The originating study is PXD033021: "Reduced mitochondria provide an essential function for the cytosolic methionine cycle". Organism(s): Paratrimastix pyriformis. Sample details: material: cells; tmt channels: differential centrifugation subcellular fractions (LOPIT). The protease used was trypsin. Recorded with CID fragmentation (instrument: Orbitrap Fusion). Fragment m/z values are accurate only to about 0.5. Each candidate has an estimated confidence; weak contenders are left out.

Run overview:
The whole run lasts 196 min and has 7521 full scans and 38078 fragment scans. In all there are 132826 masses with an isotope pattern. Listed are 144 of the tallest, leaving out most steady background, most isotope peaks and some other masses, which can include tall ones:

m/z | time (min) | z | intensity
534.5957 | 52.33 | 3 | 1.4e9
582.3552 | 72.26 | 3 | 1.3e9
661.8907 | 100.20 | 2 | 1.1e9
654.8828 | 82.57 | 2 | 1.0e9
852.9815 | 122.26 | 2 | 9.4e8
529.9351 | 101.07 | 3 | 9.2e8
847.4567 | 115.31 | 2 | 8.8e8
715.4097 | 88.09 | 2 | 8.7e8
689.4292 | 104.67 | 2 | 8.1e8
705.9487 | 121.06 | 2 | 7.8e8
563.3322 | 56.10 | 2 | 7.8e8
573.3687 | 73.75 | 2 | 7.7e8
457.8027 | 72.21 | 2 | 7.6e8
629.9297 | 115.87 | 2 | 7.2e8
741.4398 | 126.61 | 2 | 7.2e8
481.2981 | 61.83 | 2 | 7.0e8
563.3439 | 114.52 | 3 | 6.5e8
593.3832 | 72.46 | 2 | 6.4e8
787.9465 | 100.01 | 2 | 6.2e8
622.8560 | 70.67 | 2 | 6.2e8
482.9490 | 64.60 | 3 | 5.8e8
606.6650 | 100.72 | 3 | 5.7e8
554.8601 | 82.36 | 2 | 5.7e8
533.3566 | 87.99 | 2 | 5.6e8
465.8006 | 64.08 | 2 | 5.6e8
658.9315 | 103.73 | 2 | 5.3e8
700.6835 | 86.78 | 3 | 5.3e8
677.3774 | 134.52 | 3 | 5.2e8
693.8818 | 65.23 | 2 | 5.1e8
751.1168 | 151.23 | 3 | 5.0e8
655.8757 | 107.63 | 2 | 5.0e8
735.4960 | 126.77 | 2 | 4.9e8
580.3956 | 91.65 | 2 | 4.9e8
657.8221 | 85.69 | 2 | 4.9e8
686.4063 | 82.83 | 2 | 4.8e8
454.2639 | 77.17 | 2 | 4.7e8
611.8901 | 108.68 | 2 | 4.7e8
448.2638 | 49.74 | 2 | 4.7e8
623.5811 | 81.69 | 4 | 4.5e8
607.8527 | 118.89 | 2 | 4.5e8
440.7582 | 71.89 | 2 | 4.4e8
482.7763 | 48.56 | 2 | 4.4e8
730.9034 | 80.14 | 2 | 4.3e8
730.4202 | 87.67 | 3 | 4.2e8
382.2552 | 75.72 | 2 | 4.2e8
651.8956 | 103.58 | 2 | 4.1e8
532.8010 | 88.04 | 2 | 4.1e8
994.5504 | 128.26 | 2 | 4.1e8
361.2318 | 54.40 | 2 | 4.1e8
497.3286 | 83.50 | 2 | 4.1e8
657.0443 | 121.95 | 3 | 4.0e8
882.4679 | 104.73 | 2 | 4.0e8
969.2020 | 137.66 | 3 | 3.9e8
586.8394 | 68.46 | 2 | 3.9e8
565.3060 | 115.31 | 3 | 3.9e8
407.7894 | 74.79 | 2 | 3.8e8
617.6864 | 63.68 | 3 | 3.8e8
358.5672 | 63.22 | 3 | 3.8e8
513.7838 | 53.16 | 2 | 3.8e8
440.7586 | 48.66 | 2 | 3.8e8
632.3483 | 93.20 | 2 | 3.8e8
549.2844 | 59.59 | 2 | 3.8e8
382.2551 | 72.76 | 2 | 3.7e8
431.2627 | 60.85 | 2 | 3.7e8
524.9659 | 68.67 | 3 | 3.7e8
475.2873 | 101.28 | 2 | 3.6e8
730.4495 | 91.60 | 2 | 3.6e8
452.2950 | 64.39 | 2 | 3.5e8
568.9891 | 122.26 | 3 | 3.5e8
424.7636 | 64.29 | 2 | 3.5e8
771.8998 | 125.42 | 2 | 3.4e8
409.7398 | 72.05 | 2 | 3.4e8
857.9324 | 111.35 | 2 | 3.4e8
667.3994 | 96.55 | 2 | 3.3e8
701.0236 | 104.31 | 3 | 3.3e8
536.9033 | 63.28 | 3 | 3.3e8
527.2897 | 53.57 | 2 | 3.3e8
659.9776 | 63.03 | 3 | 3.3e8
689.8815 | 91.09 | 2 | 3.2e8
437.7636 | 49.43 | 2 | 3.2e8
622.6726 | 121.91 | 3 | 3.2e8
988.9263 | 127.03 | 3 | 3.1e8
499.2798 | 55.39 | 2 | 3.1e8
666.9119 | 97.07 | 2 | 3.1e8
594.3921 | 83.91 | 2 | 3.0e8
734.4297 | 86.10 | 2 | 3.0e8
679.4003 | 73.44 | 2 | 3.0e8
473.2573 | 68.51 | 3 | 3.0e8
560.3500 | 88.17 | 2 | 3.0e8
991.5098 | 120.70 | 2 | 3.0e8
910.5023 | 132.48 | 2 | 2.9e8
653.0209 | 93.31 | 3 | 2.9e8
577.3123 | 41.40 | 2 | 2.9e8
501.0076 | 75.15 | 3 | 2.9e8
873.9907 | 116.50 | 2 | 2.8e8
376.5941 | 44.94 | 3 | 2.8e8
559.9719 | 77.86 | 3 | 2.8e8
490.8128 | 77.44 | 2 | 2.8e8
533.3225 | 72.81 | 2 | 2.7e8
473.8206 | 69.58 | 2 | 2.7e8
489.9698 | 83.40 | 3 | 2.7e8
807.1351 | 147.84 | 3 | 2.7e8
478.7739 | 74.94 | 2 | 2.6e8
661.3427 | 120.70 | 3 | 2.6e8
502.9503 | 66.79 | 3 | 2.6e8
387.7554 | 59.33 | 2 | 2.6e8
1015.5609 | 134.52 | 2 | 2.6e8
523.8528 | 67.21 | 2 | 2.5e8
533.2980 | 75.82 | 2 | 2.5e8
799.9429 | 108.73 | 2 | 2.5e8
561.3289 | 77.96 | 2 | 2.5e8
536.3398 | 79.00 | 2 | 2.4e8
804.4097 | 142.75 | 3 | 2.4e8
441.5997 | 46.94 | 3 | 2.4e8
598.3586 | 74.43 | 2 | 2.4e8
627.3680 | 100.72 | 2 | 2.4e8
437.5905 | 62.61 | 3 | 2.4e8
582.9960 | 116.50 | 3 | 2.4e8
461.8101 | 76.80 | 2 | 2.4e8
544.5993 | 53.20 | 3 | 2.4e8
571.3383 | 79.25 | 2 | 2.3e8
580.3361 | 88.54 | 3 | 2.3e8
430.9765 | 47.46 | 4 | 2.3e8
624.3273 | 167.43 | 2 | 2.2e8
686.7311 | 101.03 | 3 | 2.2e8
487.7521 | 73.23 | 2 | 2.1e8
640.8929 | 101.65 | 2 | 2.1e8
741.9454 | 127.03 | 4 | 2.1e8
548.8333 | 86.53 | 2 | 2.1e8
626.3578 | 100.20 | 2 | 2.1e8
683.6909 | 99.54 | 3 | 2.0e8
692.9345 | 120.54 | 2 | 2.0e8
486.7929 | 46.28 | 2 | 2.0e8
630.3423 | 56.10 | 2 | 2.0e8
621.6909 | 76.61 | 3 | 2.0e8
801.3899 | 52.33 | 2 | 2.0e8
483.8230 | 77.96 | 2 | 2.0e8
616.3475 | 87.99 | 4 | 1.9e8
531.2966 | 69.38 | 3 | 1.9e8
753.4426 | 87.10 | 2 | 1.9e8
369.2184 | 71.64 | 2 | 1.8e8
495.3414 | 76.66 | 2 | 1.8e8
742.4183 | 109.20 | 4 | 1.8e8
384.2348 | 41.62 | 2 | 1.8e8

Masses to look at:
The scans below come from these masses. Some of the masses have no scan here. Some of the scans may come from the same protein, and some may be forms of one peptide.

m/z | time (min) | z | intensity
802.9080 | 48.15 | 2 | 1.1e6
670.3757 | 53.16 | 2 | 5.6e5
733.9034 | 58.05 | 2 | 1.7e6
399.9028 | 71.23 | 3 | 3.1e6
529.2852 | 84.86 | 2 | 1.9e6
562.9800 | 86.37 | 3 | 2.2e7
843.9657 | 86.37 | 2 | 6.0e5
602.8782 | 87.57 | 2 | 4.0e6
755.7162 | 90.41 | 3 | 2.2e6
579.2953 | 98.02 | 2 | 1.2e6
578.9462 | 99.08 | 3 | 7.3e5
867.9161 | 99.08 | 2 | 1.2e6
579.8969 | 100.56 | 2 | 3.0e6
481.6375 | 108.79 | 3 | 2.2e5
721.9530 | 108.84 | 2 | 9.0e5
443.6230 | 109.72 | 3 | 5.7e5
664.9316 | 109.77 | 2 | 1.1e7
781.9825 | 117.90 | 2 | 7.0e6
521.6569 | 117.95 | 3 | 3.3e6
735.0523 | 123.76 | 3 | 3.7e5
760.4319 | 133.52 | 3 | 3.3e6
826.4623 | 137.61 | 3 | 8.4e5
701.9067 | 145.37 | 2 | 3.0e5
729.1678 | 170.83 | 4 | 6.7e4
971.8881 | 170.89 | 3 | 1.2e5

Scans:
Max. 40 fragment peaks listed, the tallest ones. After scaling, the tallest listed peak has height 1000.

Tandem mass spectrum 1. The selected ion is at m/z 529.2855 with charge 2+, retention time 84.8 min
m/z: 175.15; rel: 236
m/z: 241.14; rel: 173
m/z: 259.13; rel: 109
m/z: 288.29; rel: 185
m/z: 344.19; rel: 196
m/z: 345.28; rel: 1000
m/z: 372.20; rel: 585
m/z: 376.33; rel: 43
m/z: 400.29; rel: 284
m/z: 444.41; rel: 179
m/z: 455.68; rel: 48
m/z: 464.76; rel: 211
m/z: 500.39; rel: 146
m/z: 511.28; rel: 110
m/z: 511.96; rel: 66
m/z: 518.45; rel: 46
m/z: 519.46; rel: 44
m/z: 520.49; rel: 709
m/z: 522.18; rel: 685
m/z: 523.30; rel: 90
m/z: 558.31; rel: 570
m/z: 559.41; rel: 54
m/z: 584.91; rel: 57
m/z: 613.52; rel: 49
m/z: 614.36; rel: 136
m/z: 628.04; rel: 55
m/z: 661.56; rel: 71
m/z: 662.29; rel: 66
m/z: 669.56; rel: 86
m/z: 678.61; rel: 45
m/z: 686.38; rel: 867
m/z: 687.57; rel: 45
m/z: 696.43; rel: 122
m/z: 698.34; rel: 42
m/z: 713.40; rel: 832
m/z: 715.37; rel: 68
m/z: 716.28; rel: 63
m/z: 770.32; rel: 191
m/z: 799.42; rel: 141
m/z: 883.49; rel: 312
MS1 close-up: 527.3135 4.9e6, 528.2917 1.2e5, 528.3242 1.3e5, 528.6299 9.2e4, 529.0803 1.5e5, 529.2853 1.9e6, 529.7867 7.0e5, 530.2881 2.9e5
Likeliest peptide: (ac)-SEIQNVGIR
Match confidence: 99%
Annotated peaks:
345.28 y3
686.38 y6
713.40 b6
520.49 precursor-H2O(2+)
372.20 b3
558.31 y5
883.49 b8
400.29 y7(2+)
175.15 y1
464.76 y8(2+)
344.19 a3
770.32 b7
288.29 y2
444.41 y4
241.14 b2-H2O
500.39 b4
799.42 y7
614.36 b5
696.43 b6-NH3
259.13 b2
559.41 y5+i
687.57 y6+i

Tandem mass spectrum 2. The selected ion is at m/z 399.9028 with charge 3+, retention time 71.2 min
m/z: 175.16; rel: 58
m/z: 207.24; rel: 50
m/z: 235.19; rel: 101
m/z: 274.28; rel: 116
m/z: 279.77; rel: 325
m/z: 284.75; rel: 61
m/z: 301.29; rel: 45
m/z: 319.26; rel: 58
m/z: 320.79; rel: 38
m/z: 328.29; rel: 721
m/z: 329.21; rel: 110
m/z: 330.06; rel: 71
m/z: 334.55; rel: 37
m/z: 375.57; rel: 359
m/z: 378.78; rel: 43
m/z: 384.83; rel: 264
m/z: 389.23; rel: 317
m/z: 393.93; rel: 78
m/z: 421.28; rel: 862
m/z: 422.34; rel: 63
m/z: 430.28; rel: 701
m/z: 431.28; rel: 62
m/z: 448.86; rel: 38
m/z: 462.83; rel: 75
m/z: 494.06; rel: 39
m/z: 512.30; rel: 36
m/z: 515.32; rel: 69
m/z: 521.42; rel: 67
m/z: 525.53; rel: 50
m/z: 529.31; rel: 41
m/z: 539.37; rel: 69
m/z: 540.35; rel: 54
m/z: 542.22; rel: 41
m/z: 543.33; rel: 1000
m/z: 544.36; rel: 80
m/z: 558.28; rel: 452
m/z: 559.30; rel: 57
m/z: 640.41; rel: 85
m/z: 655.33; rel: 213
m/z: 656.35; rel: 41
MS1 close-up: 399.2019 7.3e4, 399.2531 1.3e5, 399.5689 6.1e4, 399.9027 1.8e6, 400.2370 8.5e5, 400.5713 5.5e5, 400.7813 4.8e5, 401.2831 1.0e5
Likeliest peptide: (tmt)-AEIPHFVR
Match confidence: 99%
Annotated peaks:
543.33 b3
421.28 y3
328.29 y5(2+)
430.28 b2
558.28 y4
279.77 y4(2+)
389.23 b5(2+)
384.83 y6(2+)
655.33 y5
274.28 y2
640.41 b4
544.36 b3+i
462.83 b6(2+)
515.32 a3
422.34 y3+i
431.28 b2+i
175.16 y1
559.30 y4+i
301.29 b1
656.35 y5+i
320.79 b4(2+)
512.30 b7(2+)

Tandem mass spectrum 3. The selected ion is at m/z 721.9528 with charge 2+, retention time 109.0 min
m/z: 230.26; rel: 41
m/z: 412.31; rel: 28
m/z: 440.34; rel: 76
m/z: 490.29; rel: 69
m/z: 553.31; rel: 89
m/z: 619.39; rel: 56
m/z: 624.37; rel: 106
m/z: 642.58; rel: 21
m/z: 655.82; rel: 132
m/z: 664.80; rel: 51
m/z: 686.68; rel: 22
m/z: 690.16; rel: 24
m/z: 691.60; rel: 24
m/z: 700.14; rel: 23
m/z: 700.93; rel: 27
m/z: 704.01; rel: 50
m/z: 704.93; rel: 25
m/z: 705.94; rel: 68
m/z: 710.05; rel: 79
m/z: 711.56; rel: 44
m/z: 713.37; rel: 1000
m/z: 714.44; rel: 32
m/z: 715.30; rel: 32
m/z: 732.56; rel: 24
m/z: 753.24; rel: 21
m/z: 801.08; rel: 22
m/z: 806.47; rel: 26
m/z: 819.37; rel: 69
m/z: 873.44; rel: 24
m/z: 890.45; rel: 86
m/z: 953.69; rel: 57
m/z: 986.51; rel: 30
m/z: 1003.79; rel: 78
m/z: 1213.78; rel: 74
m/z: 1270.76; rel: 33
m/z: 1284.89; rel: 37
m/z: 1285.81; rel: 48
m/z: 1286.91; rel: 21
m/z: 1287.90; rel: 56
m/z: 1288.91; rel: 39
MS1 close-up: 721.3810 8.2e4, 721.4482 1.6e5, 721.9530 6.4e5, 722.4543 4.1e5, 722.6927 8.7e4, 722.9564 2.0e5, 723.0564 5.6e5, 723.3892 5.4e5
Likeliest peptide: (tmt)-PILASLEK(tmt)N
Match confidence: 99%
Annotated peaks:
713.37 precursor-H2O(2+)
655.82 b8(2+)
624.37 b4
553.31 b3
890.45 y6
1003.79 y7
440.34 b2
490.29 y2
819.37 y5
953.69 b7
619.39 y3
711.56 b5
986.51 y7-NH3
412.31 a2
806.47 b6-H2O
873.44 y6-NH3
732.56 y4

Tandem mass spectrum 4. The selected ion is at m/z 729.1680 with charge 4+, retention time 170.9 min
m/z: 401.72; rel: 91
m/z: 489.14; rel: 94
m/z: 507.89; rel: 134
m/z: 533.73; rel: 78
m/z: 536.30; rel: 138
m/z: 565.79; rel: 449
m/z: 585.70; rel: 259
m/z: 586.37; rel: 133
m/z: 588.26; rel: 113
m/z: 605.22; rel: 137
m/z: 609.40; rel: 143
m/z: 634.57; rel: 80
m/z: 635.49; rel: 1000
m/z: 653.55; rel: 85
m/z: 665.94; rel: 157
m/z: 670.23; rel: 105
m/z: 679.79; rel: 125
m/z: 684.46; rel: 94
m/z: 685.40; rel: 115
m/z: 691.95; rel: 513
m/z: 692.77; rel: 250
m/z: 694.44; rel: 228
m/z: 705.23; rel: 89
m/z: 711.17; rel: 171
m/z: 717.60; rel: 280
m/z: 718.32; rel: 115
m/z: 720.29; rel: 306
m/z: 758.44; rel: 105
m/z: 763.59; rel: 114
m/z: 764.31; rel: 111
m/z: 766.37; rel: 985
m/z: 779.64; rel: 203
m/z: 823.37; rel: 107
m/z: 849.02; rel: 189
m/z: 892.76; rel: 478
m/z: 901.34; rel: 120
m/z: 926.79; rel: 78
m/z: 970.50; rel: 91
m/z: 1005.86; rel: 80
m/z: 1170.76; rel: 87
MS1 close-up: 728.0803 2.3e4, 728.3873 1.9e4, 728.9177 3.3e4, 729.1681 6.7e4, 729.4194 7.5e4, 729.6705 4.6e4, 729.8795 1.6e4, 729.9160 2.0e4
Likeliest peptide: (tmt)-YSGPAPVLGVVLGSGLSGVANAIDNK(tmt)
Match confidence: 90%
Annotated peaks:
635.49 b11(2+)
766.37 y14(2+)
691.95 b12(2+)
892.76 b17(2+)
565.79 y9(2+)
720.29 b13(2+)
694.44 y12(2+)
849.02 b16(2+)
665.94 y11(2+)
609.40 y10(2+)
605.22 y3
901.34 b7
718.32 y4
588.26 y3-NH3
764.31 b14(2+)
823.37 y15(2+)
970.50 b19(2+)
705.23 b5
1170.76 b10
1005.86 b20(2+)

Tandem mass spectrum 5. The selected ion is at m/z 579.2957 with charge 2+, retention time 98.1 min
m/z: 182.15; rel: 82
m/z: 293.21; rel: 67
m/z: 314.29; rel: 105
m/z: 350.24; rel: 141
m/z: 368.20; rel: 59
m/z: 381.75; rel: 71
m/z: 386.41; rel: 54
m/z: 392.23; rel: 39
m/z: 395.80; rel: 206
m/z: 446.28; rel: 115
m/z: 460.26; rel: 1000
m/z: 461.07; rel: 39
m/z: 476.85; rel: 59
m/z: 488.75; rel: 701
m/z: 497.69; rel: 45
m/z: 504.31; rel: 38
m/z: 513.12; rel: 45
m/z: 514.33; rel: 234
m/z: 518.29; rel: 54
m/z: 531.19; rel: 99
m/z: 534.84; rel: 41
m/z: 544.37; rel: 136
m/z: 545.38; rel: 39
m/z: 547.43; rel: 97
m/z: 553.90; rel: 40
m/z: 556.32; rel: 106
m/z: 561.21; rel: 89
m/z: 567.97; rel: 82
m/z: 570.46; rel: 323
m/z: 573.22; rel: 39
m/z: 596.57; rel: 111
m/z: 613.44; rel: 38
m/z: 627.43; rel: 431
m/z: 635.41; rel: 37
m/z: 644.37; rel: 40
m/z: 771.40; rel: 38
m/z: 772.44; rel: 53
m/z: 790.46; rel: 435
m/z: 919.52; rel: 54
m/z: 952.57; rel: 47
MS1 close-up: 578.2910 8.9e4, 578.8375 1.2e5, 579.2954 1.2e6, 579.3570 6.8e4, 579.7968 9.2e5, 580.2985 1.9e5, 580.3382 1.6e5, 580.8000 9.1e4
Likeliest peptide: (tmt)-FHLYEGY
Match confidence: 98%
Annotated peaks:
460.26 b5(2+)
488.75 b6(2+)
790.46 b4
627.43 b3
570.46 precursor-H2O(2+)
514.33 b2
395.80 b4(2+)
350.24 y3-H2O
531.19 y4
182.15 y1
368.20 y3
919.52 b5
772.44 b4-H2O
644.37 y5

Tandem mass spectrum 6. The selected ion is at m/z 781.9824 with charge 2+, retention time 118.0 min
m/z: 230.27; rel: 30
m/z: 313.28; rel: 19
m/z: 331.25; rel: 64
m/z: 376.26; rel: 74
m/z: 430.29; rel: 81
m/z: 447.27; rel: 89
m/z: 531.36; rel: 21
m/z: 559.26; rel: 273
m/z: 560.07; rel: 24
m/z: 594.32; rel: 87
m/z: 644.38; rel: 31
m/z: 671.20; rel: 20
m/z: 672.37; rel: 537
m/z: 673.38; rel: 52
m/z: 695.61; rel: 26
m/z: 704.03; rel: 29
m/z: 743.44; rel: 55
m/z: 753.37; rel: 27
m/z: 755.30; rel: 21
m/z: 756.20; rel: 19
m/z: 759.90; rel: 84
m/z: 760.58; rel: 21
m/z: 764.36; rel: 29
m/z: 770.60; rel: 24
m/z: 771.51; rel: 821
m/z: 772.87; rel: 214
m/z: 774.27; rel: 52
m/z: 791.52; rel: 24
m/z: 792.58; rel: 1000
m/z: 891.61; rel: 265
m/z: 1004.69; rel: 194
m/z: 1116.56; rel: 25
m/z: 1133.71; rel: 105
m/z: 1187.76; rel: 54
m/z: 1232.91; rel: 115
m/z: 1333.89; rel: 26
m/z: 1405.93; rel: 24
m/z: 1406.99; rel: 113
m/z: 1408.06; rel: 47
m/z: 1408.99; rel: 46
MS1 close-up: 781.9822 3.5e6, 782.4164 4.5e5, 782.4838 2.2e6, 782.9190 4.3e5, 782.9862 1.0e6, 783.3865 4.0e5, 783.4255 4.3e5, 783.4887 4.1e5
Likeliest peptide: (tmt)-TVELVPTFAK(tmt)
Match confidence: 99%
Annotated peaks:
792.58 y5
771.51 b5
672.37 b4
559.26 b3
891.61 y6
772.87 precursor-H2O(2+)
1004.69 y7
1232.91 y9
1133.71 y8
447.27 y2
594.32 y3
430.29 b2
376.26 y1
331.25 b1
743.44 a5
1187.76 b9
673.38 b4+i
644.38 a4
753.37 b5-H2O
695.61 y4
560.07 b3+i
531.36 a3

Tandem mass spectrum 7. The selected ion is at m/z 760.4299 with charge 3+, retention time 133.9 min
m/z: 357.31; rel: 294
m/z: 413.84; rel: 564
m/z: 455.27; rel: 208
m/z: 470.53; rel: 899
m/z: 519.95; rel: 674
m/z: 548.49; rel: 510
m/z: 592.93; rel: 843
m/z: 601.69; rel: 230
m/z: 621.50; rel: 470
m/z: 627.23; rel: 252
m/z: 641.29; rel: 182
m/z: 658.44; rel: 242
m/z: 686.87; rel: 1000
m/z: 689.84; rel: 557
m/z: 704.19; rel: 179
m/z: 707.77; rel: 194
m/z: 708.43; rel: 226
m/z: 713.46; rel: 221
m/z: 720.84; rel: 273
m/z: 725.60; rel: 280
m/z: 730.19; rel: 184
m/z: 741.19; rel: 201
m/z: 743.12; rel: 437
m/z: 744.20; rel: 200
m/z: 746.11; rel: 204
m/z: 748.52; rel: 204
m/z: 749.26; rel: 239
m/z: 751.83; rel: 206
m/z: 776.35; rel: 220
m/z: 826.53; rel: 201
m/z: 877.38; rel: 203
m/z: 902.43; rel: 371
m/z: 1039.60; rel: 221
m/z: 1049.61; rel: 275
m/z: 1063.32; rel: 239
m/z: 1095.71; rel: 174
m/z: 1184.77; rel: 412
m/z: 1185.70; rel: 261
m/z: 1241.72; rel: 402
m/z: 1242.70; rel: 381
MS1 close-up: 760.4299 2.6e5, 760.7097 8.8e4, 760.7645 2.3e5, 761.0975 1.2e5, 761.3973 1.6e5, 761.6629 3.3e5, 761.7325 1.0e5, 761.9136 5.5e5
Likeliest peptide: (tmt)-GGAGAVAILVGPNAPIVMEGTR
Match confidence: 90%
Annotated peaks:
470.53 b9(2+)
592.93 y11(2+)
519.95 b10(2+)
689.84 b14(2+)
548.49 b11(2+)
621.50 y12(2+)
1184.77 y11
1241.72 y12
1242.70 y12+i
902.43 y8
1185.70 y11+i
713.46 b7
826.53 b8
1095.71 b11

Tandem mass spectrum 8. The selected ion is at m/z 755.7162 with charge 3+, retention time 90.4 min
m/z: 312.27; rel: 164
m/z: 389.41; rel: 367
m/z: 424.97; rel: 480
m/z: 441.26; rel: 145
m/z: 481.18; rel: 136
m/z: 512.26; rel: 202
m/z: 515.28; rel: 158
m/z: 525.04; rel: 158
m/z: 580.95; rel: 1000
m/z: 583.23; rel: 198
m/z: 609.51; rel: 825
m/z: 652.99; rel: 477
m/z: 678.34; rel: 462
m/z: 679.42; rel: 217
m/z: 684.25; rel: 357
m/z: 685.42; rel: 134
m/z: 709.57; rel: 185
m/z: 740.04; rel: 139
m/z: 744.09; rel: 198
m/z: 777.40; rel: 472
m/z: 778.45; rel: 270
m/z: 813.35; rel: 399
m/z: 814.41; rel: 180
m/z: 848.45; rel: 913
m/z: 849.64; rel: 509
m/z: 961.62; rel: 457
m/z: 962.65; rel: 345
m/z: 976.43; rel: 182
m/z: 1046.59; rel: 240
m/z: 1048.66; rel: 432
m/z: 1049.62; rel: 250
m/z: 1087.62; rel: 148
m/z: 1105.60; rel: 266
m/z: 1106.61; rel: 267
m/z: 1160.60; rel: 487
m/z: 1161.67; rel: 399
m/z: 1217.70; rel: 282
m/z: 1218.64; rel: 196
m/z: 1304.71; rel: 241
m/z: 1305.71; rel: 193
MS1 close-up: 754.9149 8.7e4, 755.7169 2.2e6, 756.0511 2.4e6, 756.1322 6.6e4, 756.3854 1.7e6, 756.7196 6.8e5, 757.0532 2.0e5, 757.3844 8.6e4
Likeliest peptide: (tmt)-EGVYVALSGPSYETAAEHR
Match confidence: 99%
Annotated peaks:
580.95 y10(2+)
848.45 b6
609.51 y11(2+)
849.64 b6+i
1160.60 y10
424.97 b6(2+)
652.99 y12(2+)
777.40 b5
678.34 b4
961.62 b7
1048.66 b8
1161.67 y10+i
813.35 y7
389.41 b5(2+)
684.25 y6
962.65 b7+i
1217.70 y11
778.45 b5+i
1105.60 b9
1049.62 b8+i
1304.71 y12
679.42 b4+i
512.26 y4
583.23 y5
1218.64 y11+i
1305.71 y12+i
709.57 y13(2+)
976.43 y8
814.41 y7+i
312.27 y2
515.28 b3
525.04 b8(2+)
1087.62 b9-H2O
441.26 y3
685.42 y6+i

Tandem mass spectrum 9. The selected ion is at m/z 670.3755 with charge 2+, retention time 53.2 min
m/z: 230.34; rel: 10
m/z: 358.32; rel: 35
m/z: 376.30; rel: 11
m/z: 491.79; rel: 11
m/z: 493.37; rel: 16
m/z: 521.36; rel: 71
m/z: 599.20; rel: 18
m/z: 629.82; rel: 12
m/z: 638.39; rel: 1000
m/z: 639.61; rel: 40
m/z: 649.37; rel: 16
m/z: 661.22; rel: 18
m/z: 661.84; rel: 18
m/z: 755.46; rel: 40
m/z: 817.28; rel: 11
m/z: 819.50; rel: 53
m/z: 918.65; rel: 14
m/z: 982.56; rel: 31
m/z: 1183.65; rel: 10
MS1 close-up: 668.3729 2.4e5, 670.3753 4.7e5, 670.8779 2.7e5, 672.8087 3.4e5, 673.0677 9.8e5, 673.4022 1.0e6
Likeliest peptide: (tmt)-QYPQAM(ox)K(tmt)
Match confidence: 90%
Annotated peaks:
521.36 b2
819.50 y5
982.56 y6
493.37 a2
376.30 y1

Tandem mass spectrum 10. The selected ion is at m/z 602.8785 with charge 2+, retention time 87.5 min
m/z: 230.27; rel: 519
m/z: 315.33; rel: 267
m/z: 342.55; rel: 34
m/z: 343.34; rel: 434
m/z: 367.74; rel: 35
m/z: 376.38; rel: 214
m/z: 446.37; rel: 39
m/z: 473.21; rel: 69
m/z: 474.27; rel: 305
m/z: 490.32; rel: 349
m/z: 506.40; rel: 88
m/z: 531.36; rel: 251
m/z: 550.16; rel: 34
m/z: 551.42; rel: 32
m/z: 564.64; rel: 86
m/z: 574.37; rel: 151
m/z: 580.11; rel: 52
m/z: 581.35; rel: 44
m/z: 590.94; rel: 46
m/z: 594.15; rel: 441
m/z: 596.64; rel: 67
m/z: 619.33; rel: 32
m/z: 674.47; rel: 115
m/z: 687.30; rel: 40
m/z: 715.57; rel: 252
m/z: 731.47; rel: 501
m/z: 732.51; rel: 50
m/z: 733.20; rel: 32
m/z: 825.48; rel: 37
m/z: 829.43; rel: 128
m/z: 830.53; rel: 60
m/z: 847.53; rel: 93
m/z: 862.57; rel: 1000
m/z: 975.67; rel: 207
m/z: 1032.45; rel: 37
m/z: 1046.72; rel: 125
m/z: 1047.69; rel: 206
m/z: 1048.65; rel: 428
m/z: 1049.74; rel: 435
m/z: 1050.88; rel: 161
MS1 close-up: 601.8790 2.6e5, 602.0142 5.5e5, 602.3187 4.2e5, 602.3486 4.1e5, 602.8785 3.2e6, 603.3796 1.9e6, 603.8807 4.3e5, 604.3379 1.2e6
Likeliest peptide: (tmt)-IMGAINK(tmt)
Match confidence: 75%
Annotated peaks:
862.57 y6
731.47 y5
594.15 precursor-H2O(2+)
343.34 b1
490.32 y2
474.27 b2
315.33 a1
715.57 b5
531.36 b3
376.38 y1
574.37 a4
829.43 b6
674.47 y4
830.53 b6+i
732.51 y5+i
446.37 a2

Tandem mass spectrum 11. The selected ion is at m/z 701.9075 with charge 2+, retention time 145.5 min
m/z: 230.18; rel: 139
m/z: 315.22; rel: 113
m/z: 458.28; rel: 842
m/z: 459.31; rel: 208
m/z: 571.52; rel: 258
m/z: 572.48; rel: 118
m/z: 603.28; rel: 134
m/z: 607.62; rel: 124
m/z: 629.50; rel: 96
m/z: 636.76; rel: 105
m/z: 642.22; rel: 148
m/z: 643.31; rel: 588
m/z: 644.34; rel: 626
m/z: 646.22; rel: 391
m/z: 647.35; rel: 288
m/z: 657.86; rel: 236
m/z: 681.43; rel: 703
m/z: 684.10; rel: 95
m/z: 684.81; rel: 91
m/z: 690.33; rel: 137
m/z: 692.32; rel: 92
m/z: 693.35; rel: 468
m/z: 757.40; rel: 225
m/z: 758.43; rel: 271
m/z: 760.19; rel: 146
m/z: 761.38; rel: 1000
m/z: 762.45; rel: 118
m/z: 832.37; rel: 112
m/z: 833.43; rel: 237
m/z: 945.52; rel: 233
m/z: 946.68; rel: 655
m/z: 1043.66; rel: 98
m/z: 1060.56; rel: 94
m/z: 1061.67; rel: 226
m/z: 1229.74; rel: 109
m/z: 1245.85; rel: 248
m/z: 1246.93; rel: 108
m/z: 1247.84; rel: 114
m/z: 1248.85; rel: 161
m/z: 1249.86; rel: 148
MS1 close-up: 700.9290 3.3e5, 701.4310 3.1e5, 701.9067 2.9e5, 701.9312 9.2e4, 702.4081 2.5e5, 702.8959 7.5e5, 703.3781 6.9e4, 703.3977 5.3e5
Likeliest peptide: (tmt)-IDLWPAFVGR
Match confidence: 75%
Annotated peaks:
458.28 b2
693.35 precursor-H2O(2+)
646.22 y6
945.52 y8
757.40 b4
459.31 b2+i
315.22 a1
832.37 y7
1060.56 y9

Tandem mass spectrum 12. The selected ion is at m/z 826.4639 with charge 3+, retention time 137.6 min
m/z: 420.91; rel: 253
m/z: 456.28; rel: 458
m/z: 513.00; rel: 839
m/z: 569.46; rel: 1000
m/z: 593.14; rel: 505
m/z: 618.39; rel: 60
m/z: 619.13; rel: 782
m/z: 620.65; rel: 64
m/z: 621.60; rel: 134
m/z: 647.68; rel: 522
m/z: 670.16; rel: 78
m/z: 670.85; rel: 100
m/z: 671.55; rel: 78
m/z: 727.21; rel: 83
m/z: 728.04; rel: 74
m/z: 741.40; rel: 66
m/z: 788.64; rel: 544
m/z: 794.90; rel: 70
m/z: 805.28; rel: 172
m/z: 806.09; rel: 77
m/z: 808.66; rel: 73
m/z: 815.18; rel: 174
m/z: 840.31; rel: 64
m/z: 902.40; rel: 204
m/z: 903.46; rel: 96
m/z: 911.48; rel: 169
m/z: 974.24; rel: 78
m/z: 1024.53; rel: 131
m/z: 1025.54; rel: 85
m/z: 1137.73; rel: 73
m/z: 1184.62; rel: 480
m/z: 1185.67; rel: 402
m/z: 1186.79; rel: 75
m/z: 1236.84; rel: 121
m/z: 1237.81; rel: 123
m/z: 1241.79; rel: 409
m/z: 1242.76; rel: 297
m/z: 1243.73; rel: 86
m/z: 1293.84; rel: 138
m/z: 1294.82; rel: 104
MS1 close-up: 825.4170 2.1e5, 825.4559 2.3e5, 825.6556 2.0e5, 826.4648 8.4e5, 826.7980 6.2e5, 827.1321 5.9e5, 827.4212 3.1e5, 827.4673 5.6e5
Relative to scan 7, this peptide measures about 198.10 Da heavier. The peaks in common include scan 7's y8, y11, y12 and y12(2+). Shifted by that mass, divided by the ion's charge: scan 7's b7 to 911.48 (b9 here), b8 to 1024.53 (b10 here), b9(2+) to 569.46 (b11(2+) here), b10(2+) to 619.13 (b12(2+) here), b11 to 1293.84 (b13 here).
Likeliest peptide: (tmt)-PTGGAGAVAILVGPNAPIVMEGTR
Match confidence: 99%
Annotated peaks:
569.46 b11(2+)
513.00 b10(2+)
619.13 b12(2+)
788.64 b16(2+)
647.68 b13(2+)
593.14 y5
1184.62 y11
456.28 b9(2+)
1241.79 y12
1185.67 y11+i
1242.76 y12+i
420.91 b8(2+)
902.40 y8
805.28 y7
911.48 b9
1293.84 b13
621.60 y12(2+)
1024.53 b10
1236.84 b12
1294.82 b13+i
670.85 y13(2+)
903.46 y8+i
727.21 y14(2+)
670.16 b6
806.09 y7+i
1137.73 b11
741.40 b7
840.31 b8

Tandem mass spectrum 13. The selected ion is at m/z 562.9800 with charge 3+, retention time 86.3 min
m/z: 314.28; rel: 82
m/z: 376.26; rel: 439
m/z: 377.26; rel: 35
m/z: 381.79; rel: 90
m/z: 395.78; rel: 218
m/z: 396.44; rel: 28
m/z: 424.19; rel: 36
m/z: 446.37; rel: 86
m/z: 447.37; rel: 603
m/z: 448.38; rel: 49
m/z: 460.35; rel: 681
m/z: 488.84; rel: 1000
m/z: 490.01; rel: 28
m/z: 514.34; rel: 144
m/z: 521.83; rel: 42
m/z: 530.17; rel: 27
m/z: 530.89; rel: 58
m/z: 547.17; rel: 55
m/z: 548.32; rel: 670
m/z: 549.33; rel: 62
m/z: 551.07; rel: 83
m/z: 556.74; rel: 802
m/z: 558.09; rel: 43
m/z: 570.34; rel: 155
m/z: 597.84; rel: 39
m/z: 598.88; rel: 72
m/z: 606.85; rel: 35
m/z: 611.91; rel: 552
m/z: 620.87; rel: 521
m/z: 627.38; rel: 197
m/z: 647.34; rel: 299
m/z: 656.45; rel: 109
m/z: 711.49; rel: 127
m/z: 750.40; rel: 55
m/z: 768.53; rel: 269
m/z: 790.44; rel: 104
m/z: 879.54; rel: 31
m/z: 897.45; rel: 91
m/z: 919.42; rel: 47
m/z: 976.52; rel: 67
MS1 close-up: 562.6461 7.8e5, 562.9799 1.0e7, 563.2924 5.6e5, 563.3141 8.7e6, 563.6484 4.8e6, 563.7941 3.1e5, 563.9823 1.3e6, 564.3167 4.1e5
Against scan 5, the neutral mass is about 529.34 Da heavier. Recurring here: that scan's b2, b3, b4, b4(2+), b5, b5(2+) and b6(2+). Moved by the same mass: that scan's y1 to 711.49 (y4 here), y3 to 897.45 (y6 here).
Likeliest peptide: (tmt)-FHLYEGYTAK(tmt)
Match confidence: 99%
Annotated peaks:
488.84 b6(2+)
460.35 b5(2+)
548.32 y3
447.37 y2
611.91 b8-H2O(2+)
620.87 b8(2+)
376.26 y1
768.53 y5
395.78 b4(2+)
627.38 b3
570.34 b7(2+)
514.34 b2
711.49 y4
790.44 b4
897.45 y6
314.28 b3(2+)
976.52 b6
549.33 y3+i
530.89 y7(2+)
750.40 y5-H2O
448.38 y2+i
919.42 b5
521.83 y7-H2O(2+)
377.26 b1
879.54 y6-H2O

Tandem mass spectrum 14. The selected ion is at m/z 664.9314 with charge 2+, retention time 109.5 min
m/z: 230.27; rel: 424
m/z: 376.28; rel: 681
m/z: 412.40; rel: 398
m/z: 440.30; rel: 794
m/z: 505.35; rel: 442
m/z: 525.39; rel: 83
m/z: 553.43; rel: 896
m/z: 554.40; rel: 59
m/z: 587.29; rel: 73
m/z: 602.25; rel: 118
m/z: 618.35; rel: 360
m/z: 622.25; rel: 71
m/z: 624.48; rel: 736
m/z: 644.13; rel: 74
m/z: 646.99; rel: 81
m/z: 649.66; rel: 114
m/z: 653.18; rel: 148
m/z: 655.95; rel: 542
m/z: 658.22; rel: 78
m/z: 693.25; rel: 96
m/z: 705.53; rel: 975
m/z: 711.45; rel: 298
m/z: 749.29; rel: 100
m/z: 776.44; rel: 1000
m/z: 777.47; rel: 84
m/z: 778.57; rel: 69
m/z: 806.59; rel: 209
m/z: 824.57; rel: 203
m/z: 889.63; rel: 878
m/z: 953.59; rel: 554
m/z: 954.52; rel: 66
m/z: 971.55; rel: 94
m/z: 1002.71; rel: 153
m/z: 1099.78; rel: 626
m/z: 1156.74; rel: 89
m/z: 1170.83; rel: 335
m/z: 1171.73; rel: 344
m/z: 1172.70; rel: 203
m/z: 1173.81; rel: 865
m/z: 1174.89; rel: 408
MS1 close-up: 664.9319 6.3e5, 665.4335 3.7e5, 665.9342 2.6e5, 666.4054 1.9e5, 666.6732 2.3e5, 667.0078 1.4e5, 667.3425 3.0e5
Compared with scan 3, the neutral mass is about 114.04 Da lighter. The peaks in common include scan 3's b2, b3, b4, b5 and b7. Shifted by that mass: scan 3's y2 to 376.28 (y1 here), y3 to 505.35 (y2 here), y4 to 618.35 (y3 here), y5 to 705.53 (y4 here), y6 to 776.44 (y5 here).
Likeliest peptide: (tmt)-PILASLEK(tmt)
Match confidence: 99%
Annotated peaks:
776.44 y5
705.53 y4
553.43 b3
889.63 y6
440.30 b2
624.48 b4
376.28 y1
953.59 b7
655.95 precursor-H2O(2+)
505.35 y2
412.40 a2
618.35 y3
711.45 b5
806.59 b6-H2O
824.57 b6
1002.71 y7
777.47 y5+i
525.39 a3
954.52 b7+i
554.40 b3+i

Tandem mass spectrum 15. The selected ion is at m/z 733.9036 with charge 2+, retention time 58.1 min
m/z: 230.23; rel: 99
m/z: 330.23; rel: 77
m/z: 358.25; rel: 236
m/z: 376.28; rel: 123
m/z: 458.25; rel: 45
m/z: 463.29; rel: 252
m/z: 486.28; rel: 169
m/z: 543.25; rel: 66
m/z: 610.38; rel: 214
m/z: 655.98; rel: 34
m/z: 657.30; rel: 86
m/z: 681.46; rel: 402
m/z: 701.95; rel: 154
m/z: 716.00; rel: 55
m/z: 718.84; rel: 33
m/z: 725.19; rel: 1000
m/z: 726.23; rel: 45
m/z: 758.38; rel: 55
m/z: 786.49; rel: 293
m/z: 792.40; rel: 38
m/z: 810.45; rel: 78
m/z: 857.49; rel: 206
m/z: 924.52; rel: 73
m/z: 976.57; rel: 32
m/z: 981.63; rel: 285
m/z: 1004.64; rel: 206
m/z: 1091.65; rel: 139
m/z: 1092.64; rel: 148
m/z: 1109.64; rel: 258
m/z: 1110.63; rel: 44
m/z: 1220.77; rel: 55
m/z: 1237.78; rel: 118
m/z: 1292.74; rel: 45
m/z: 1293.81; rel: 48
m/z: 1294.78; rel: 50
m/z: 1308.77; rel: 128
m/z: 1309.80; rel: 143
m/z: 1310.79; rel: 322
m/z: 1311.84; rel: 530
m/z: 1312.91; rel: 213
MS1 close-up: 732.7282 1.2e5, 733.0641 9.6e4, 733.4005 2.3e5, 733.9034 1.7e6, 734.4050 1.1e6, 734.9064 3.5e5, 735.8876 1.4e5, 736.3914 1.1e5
Likeliest peptide: (tmt)-QQGNEAFSK(tmt)
Match confidence: 99%
Annotated peaks:
725.19 precursor-H2O(2+)
681.46 y4
786.49 b5
981.63 y7
1109.64 y8
463.29 y2
358.25 b1
610.38 y3
857.49 b6
1004.64 b7
486.28 b2
1092.64 y8-NH3
1091.65 b8 or y8-H2O
376.28 y1
657.30 b4
810.45 y5
330.23 a1
924.52 y6
543.25 b3
758.38 a5
458.25 a2
1110.63 y8+i
792.40 y5-H2O
976.57 a7

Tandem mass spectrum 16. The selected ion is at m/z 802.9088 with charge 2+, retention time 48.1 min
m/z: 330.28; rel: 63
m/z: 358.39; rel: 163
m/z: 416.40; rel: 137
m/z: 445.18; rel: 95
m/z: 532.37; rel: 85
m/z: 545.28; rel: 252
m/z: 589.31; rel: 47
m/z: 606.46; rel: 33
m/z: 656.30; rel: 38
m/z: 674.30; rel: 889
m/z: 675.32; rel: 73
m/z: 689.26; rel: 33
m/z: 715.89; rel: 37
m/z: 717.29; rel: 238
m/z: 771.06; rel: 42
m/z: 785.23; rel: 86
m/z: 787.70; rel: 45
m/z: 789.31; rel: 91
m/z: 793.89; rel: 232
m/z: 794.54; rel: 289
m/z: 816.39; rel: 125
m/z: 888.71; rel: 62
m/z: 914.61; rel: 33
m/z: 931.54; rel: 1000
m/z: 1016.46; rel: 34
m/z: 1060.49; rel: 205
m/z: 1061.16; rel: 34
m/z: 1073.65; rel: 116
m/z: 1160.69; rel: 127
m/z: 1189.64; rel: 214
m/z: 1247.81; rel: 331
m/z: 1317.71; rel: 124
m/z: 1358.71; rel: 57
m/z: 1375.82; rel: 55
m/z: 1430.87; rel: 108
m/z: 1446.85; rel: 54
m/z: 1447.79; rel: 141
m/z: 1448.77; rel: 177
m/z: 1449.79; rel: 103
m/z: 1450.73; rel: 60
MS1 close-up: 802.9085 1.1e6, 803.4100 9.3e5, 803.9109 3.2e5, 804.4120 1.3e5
Likeliest peptide: (tmt)-QSSGQVDEEQIR
Match confidence: 99%
Annotated peaks:
931.54 b7
674.30 y5
1247.81 y11
545.28 y4
717.29 b5
793.89 precursor-H2O(2+)
1189.64 b9
1060.49 b8
358.39 b1
416.40 y3
1160.69 y10
816.39 b6
1317.71 b10
1073.65 y9
1430.87 b11
445.18 b2 or y7(2+)
789.31 y6
532.37 b3
675.32 y5+i
330.28 a1
888.71 y7
589.31 b4
656.30 y5-H2O
1016.46 y8
914.61 b7-NH3
689.26 a5

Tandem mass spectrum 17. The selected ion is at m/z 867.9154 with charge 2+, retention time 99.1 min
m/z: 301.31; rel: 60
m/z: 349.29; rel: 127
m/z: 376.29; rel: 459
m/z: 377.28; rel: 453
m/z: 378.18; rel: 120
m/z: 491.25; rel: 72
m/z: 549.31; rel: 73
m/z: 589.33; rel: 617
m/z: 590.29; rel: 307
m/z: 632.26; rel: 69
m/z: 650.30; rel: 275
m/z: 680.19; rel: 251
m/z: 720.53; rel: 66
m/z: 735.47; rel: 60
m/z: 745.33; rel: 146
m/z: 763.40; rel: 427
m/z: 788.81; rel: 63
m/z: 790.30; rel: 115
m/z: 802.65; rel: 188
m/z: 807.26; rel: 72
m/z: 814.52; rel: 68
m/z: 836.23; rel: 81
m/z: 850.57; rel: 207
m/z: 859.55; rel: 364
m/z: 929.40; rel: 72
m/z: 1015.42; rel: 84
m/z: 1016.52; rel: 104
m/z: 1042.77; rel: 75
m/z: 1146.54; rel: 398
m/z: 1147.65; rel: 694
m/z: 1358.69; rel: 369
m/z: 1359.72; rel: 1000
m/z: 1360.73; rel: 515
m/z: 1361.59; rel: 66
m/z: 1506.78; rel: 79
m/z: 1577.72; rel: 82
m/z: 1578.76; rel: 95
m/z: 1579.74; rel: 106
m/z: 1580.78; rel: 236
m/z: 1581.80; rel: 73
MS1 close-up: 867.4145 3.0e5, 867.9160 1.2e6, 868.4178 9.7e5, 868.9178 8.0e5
Likeliest peptide: (tmt)-FPDMSNC(cam)YDK(tmt)
Match confidence: 99%
Annotated peaks:
1359.72 b9
589.33 b3
1360.73 b9+i
376.29 y1
1146.54 y7
1358.69 y9
590.29 b3+i
680.19 y9(2+)
349.29 a1
1015.42 y6
807.26 b5
491.25 y2
814.52 y4
720.53 b4

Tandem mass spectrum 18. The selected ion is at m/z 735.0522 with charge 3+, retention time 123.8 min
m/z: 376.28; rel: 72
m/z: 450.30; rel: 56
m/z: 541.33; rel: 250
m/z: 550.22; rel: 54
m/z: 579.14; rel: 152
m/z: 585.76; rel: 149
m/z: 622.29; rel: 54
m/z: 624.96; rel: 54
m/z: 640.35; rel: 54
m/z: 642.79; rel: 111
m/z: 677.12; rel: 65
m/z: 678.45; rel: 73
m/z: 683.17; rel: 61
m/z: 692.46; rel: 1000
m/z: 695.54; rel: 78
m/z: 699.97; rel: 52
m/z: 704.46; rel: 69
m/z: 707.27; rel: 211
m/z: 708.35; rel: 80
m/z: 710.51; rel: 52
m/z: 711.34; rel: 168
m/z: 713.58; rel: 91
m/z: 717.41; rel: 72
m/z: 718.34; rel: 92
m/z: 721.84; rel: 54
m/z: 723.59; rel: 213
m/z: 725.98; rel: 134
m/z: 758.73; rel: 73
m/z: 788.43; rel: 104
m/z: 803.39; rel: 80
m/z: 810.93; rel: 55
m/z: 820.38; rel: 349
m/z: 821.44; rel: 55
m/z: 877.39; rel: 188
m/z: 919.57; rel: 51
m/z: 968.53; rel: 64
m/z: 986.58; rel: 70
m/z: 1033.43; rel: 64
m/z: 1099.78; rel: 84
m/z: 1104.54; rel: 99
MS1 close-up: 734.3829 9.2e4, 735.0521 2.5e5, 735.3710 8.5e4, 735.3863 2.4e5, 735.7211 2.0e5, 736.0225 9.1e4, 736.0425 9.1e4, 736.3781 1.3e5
Likeliest peptide: (tmt)-ALMQDPTIANVLQEM(ox)QR
Match confidence: 99%
Annotated peaks:
692.46 b11(2+)
820.38 y6
541.33 b8-H2O(2+)
707.27 y5
877.39 b14(2+)
579.14 y4
585.76 b9(2+)
642.79 b10(2+)
788.43 b5
1104.54 y9
803.39 y6-NH3
986.58 b7
968.53 b7-H2O
1033.43 y8
450.30 y3
821.44 y6+i
550.22 b8(2+)
919.57 y7

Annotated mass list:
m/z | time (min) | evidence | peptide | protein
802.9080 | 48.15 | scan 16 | (tmt)-QSSGQVDEEQIR | Hsp70-Hsp90 organizing protein 2 (A0ABQ8U510)
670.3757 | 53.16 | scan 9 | (tmt)-QYPQAM(ox)K(tmt) | Hsp70-Hsp90 organizing protein 2 (A0ABQ8U510)
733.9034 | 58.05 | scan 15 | (tmt)-QQGNEAFSK(tmt) | Hsp70-Hsp90 organizing protein 2 (A0ABQ8U510)
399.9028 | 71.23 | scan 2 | (tmt)-AEIPHFVR | Purine nucleoside phosphorylase (A0ABQ8UR69)
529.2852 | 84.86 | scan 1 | (ac)-SEIQNVGIR | Hydroxymethylglutaryl-CoA synthase (A0ABQ8UVY4)
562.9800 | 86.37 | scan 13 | (tmt)-FHLYEGYTAK(tmt) | Purine nucleoside phosphorylase (A0ABQ8UR69)
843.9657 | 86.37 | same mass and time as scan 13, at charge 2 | (tmt)-FHLYEGYTAK(tmt) | Purine nucleoside phosphorylase (A0ABQ8UR69)
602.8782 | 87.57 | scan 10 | (tmt)-IMGAINK(tmt) (uncertain) | Hsp70-Hsp90 organizing protein 2 (A0ABQ8U510), if the peptide is right
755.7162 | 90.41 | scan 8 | (tmt)-EGVYVALSGPSYETAAEHR | Purine nucleoside phosphorylase (A0ABQ8UR69)
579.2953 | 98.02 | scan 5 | (tmt)-FHLYEGY | Purine nucleoside phosphorylase (A0ABQ8UR69)
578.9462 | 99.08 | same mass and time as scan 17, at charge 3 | (tmt)-FPDMSNC(cam)YDK(tmt) | Purine nucleoside phosphorylase (A0ABQ8UR69)
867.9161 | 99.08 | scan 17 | (tmt)-FPDMSNC(cam)YDK(tmt) | Purine nucleoside phosphorylase (A0ABQ8UR69)
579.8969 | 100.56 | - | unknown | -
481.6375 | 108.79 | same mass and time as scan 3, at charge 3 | (tmt)-PILASLEK(tmt)N | Purine nucleoside phosphorylase (A0ABQ8UR69)
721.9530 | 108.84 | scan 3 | (tmt)-PILASLEK(tmt)N | Purine nucleoside phosphorylase (A0ABQ8UR69)
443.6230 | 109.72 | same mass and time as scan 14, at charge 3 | (tmt)-PILASLEK(tmt) | Purine nucleoside phosphorylase (A0ABQ8UR69)
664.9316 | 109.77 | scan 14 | (tmt)-PILASLEK(tmt) | Purine nucleoside phosphorylase (A0ABQ8UR69)
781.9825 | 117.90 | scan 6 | (tmt)-TVELVPTFAK(tmt) | Hsp70-Hsp90 organizing protein 2 (A0ABQ8U510)
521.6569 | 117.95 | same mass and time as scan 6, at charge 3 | (tmt)-TVELVPTFAK(tmt) | Hsp70-Hsp90 organizing protein 2 (A0ABQ8U510)
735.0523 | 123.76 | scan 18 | (tmt)-ALMQDPTIANVLQEM(ox)QR | Hsp70-Hsp90 organizing protein 2 (A0ABQ8U510)
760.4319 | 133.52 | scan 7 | (tmt)-GGAGAVAILVGPNAPIVMEGTR | Hydroxymethylglutaryl-CoA synthase (A0ABQ8UVY4)
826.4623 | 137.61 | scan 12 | (tmt)-PTGGAGAVAILVGPNAPIVMEGTR | Hydroxymethylglutaryl-CoA synthase (A0ABQ8UVY4)
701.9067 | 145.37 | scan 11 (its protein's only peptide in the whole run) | (tmt)-IDLWPAFVGR (uncertain) | Tyrosine-protein kinase ephrin type A/B receptor-like domain-containing protein (A0ABQ8U3K9), if the peptide is right (rests on one peptide)
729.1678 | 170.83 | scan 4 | (tmt)-YSGPAPVLGVVLGSGLSGVANAIDNK(tmt) | Purine nucleoside phosphorylase (A0ABQ8UR69)
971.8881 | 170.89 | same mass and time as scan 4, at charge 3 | (tmt)-YSGPAPVLGVVLGSGLSGVANAIDNK(tmt) | Purine nucleoside phosphorylase (A0ABQ8UR69)

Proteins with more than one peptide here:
- Scans 1, 7 and 12: 3 peptides of Hydroxymethylglutaryl-CoA synthase (PAPYR_616, A0ABQ8UVY4). These scans cover residues 2-10 and 155-178 of its 451 residues.
- Scans 2, 3, 4, 5, 8, 13, 14 and 17: 8 peptides of Purine nucleoside phosphorylase (PAPYR_1748, A0ABQ8UR69). These scans cover residues 25-50, 56-63, 90-99, 167-176, 195-213 and 283-291 of its 291 residues.
- Scans 6, 9, 15, 16 and 18: 5 peptides of Hsp70-Hsp90 organizing protein 2 (PAPYR_10873, A0ABQ8U510). These scans cover residues 8-16, 64-73, 675-681, 711-722 and 732-748 of its 780 residues. Scan 10 may belong here too.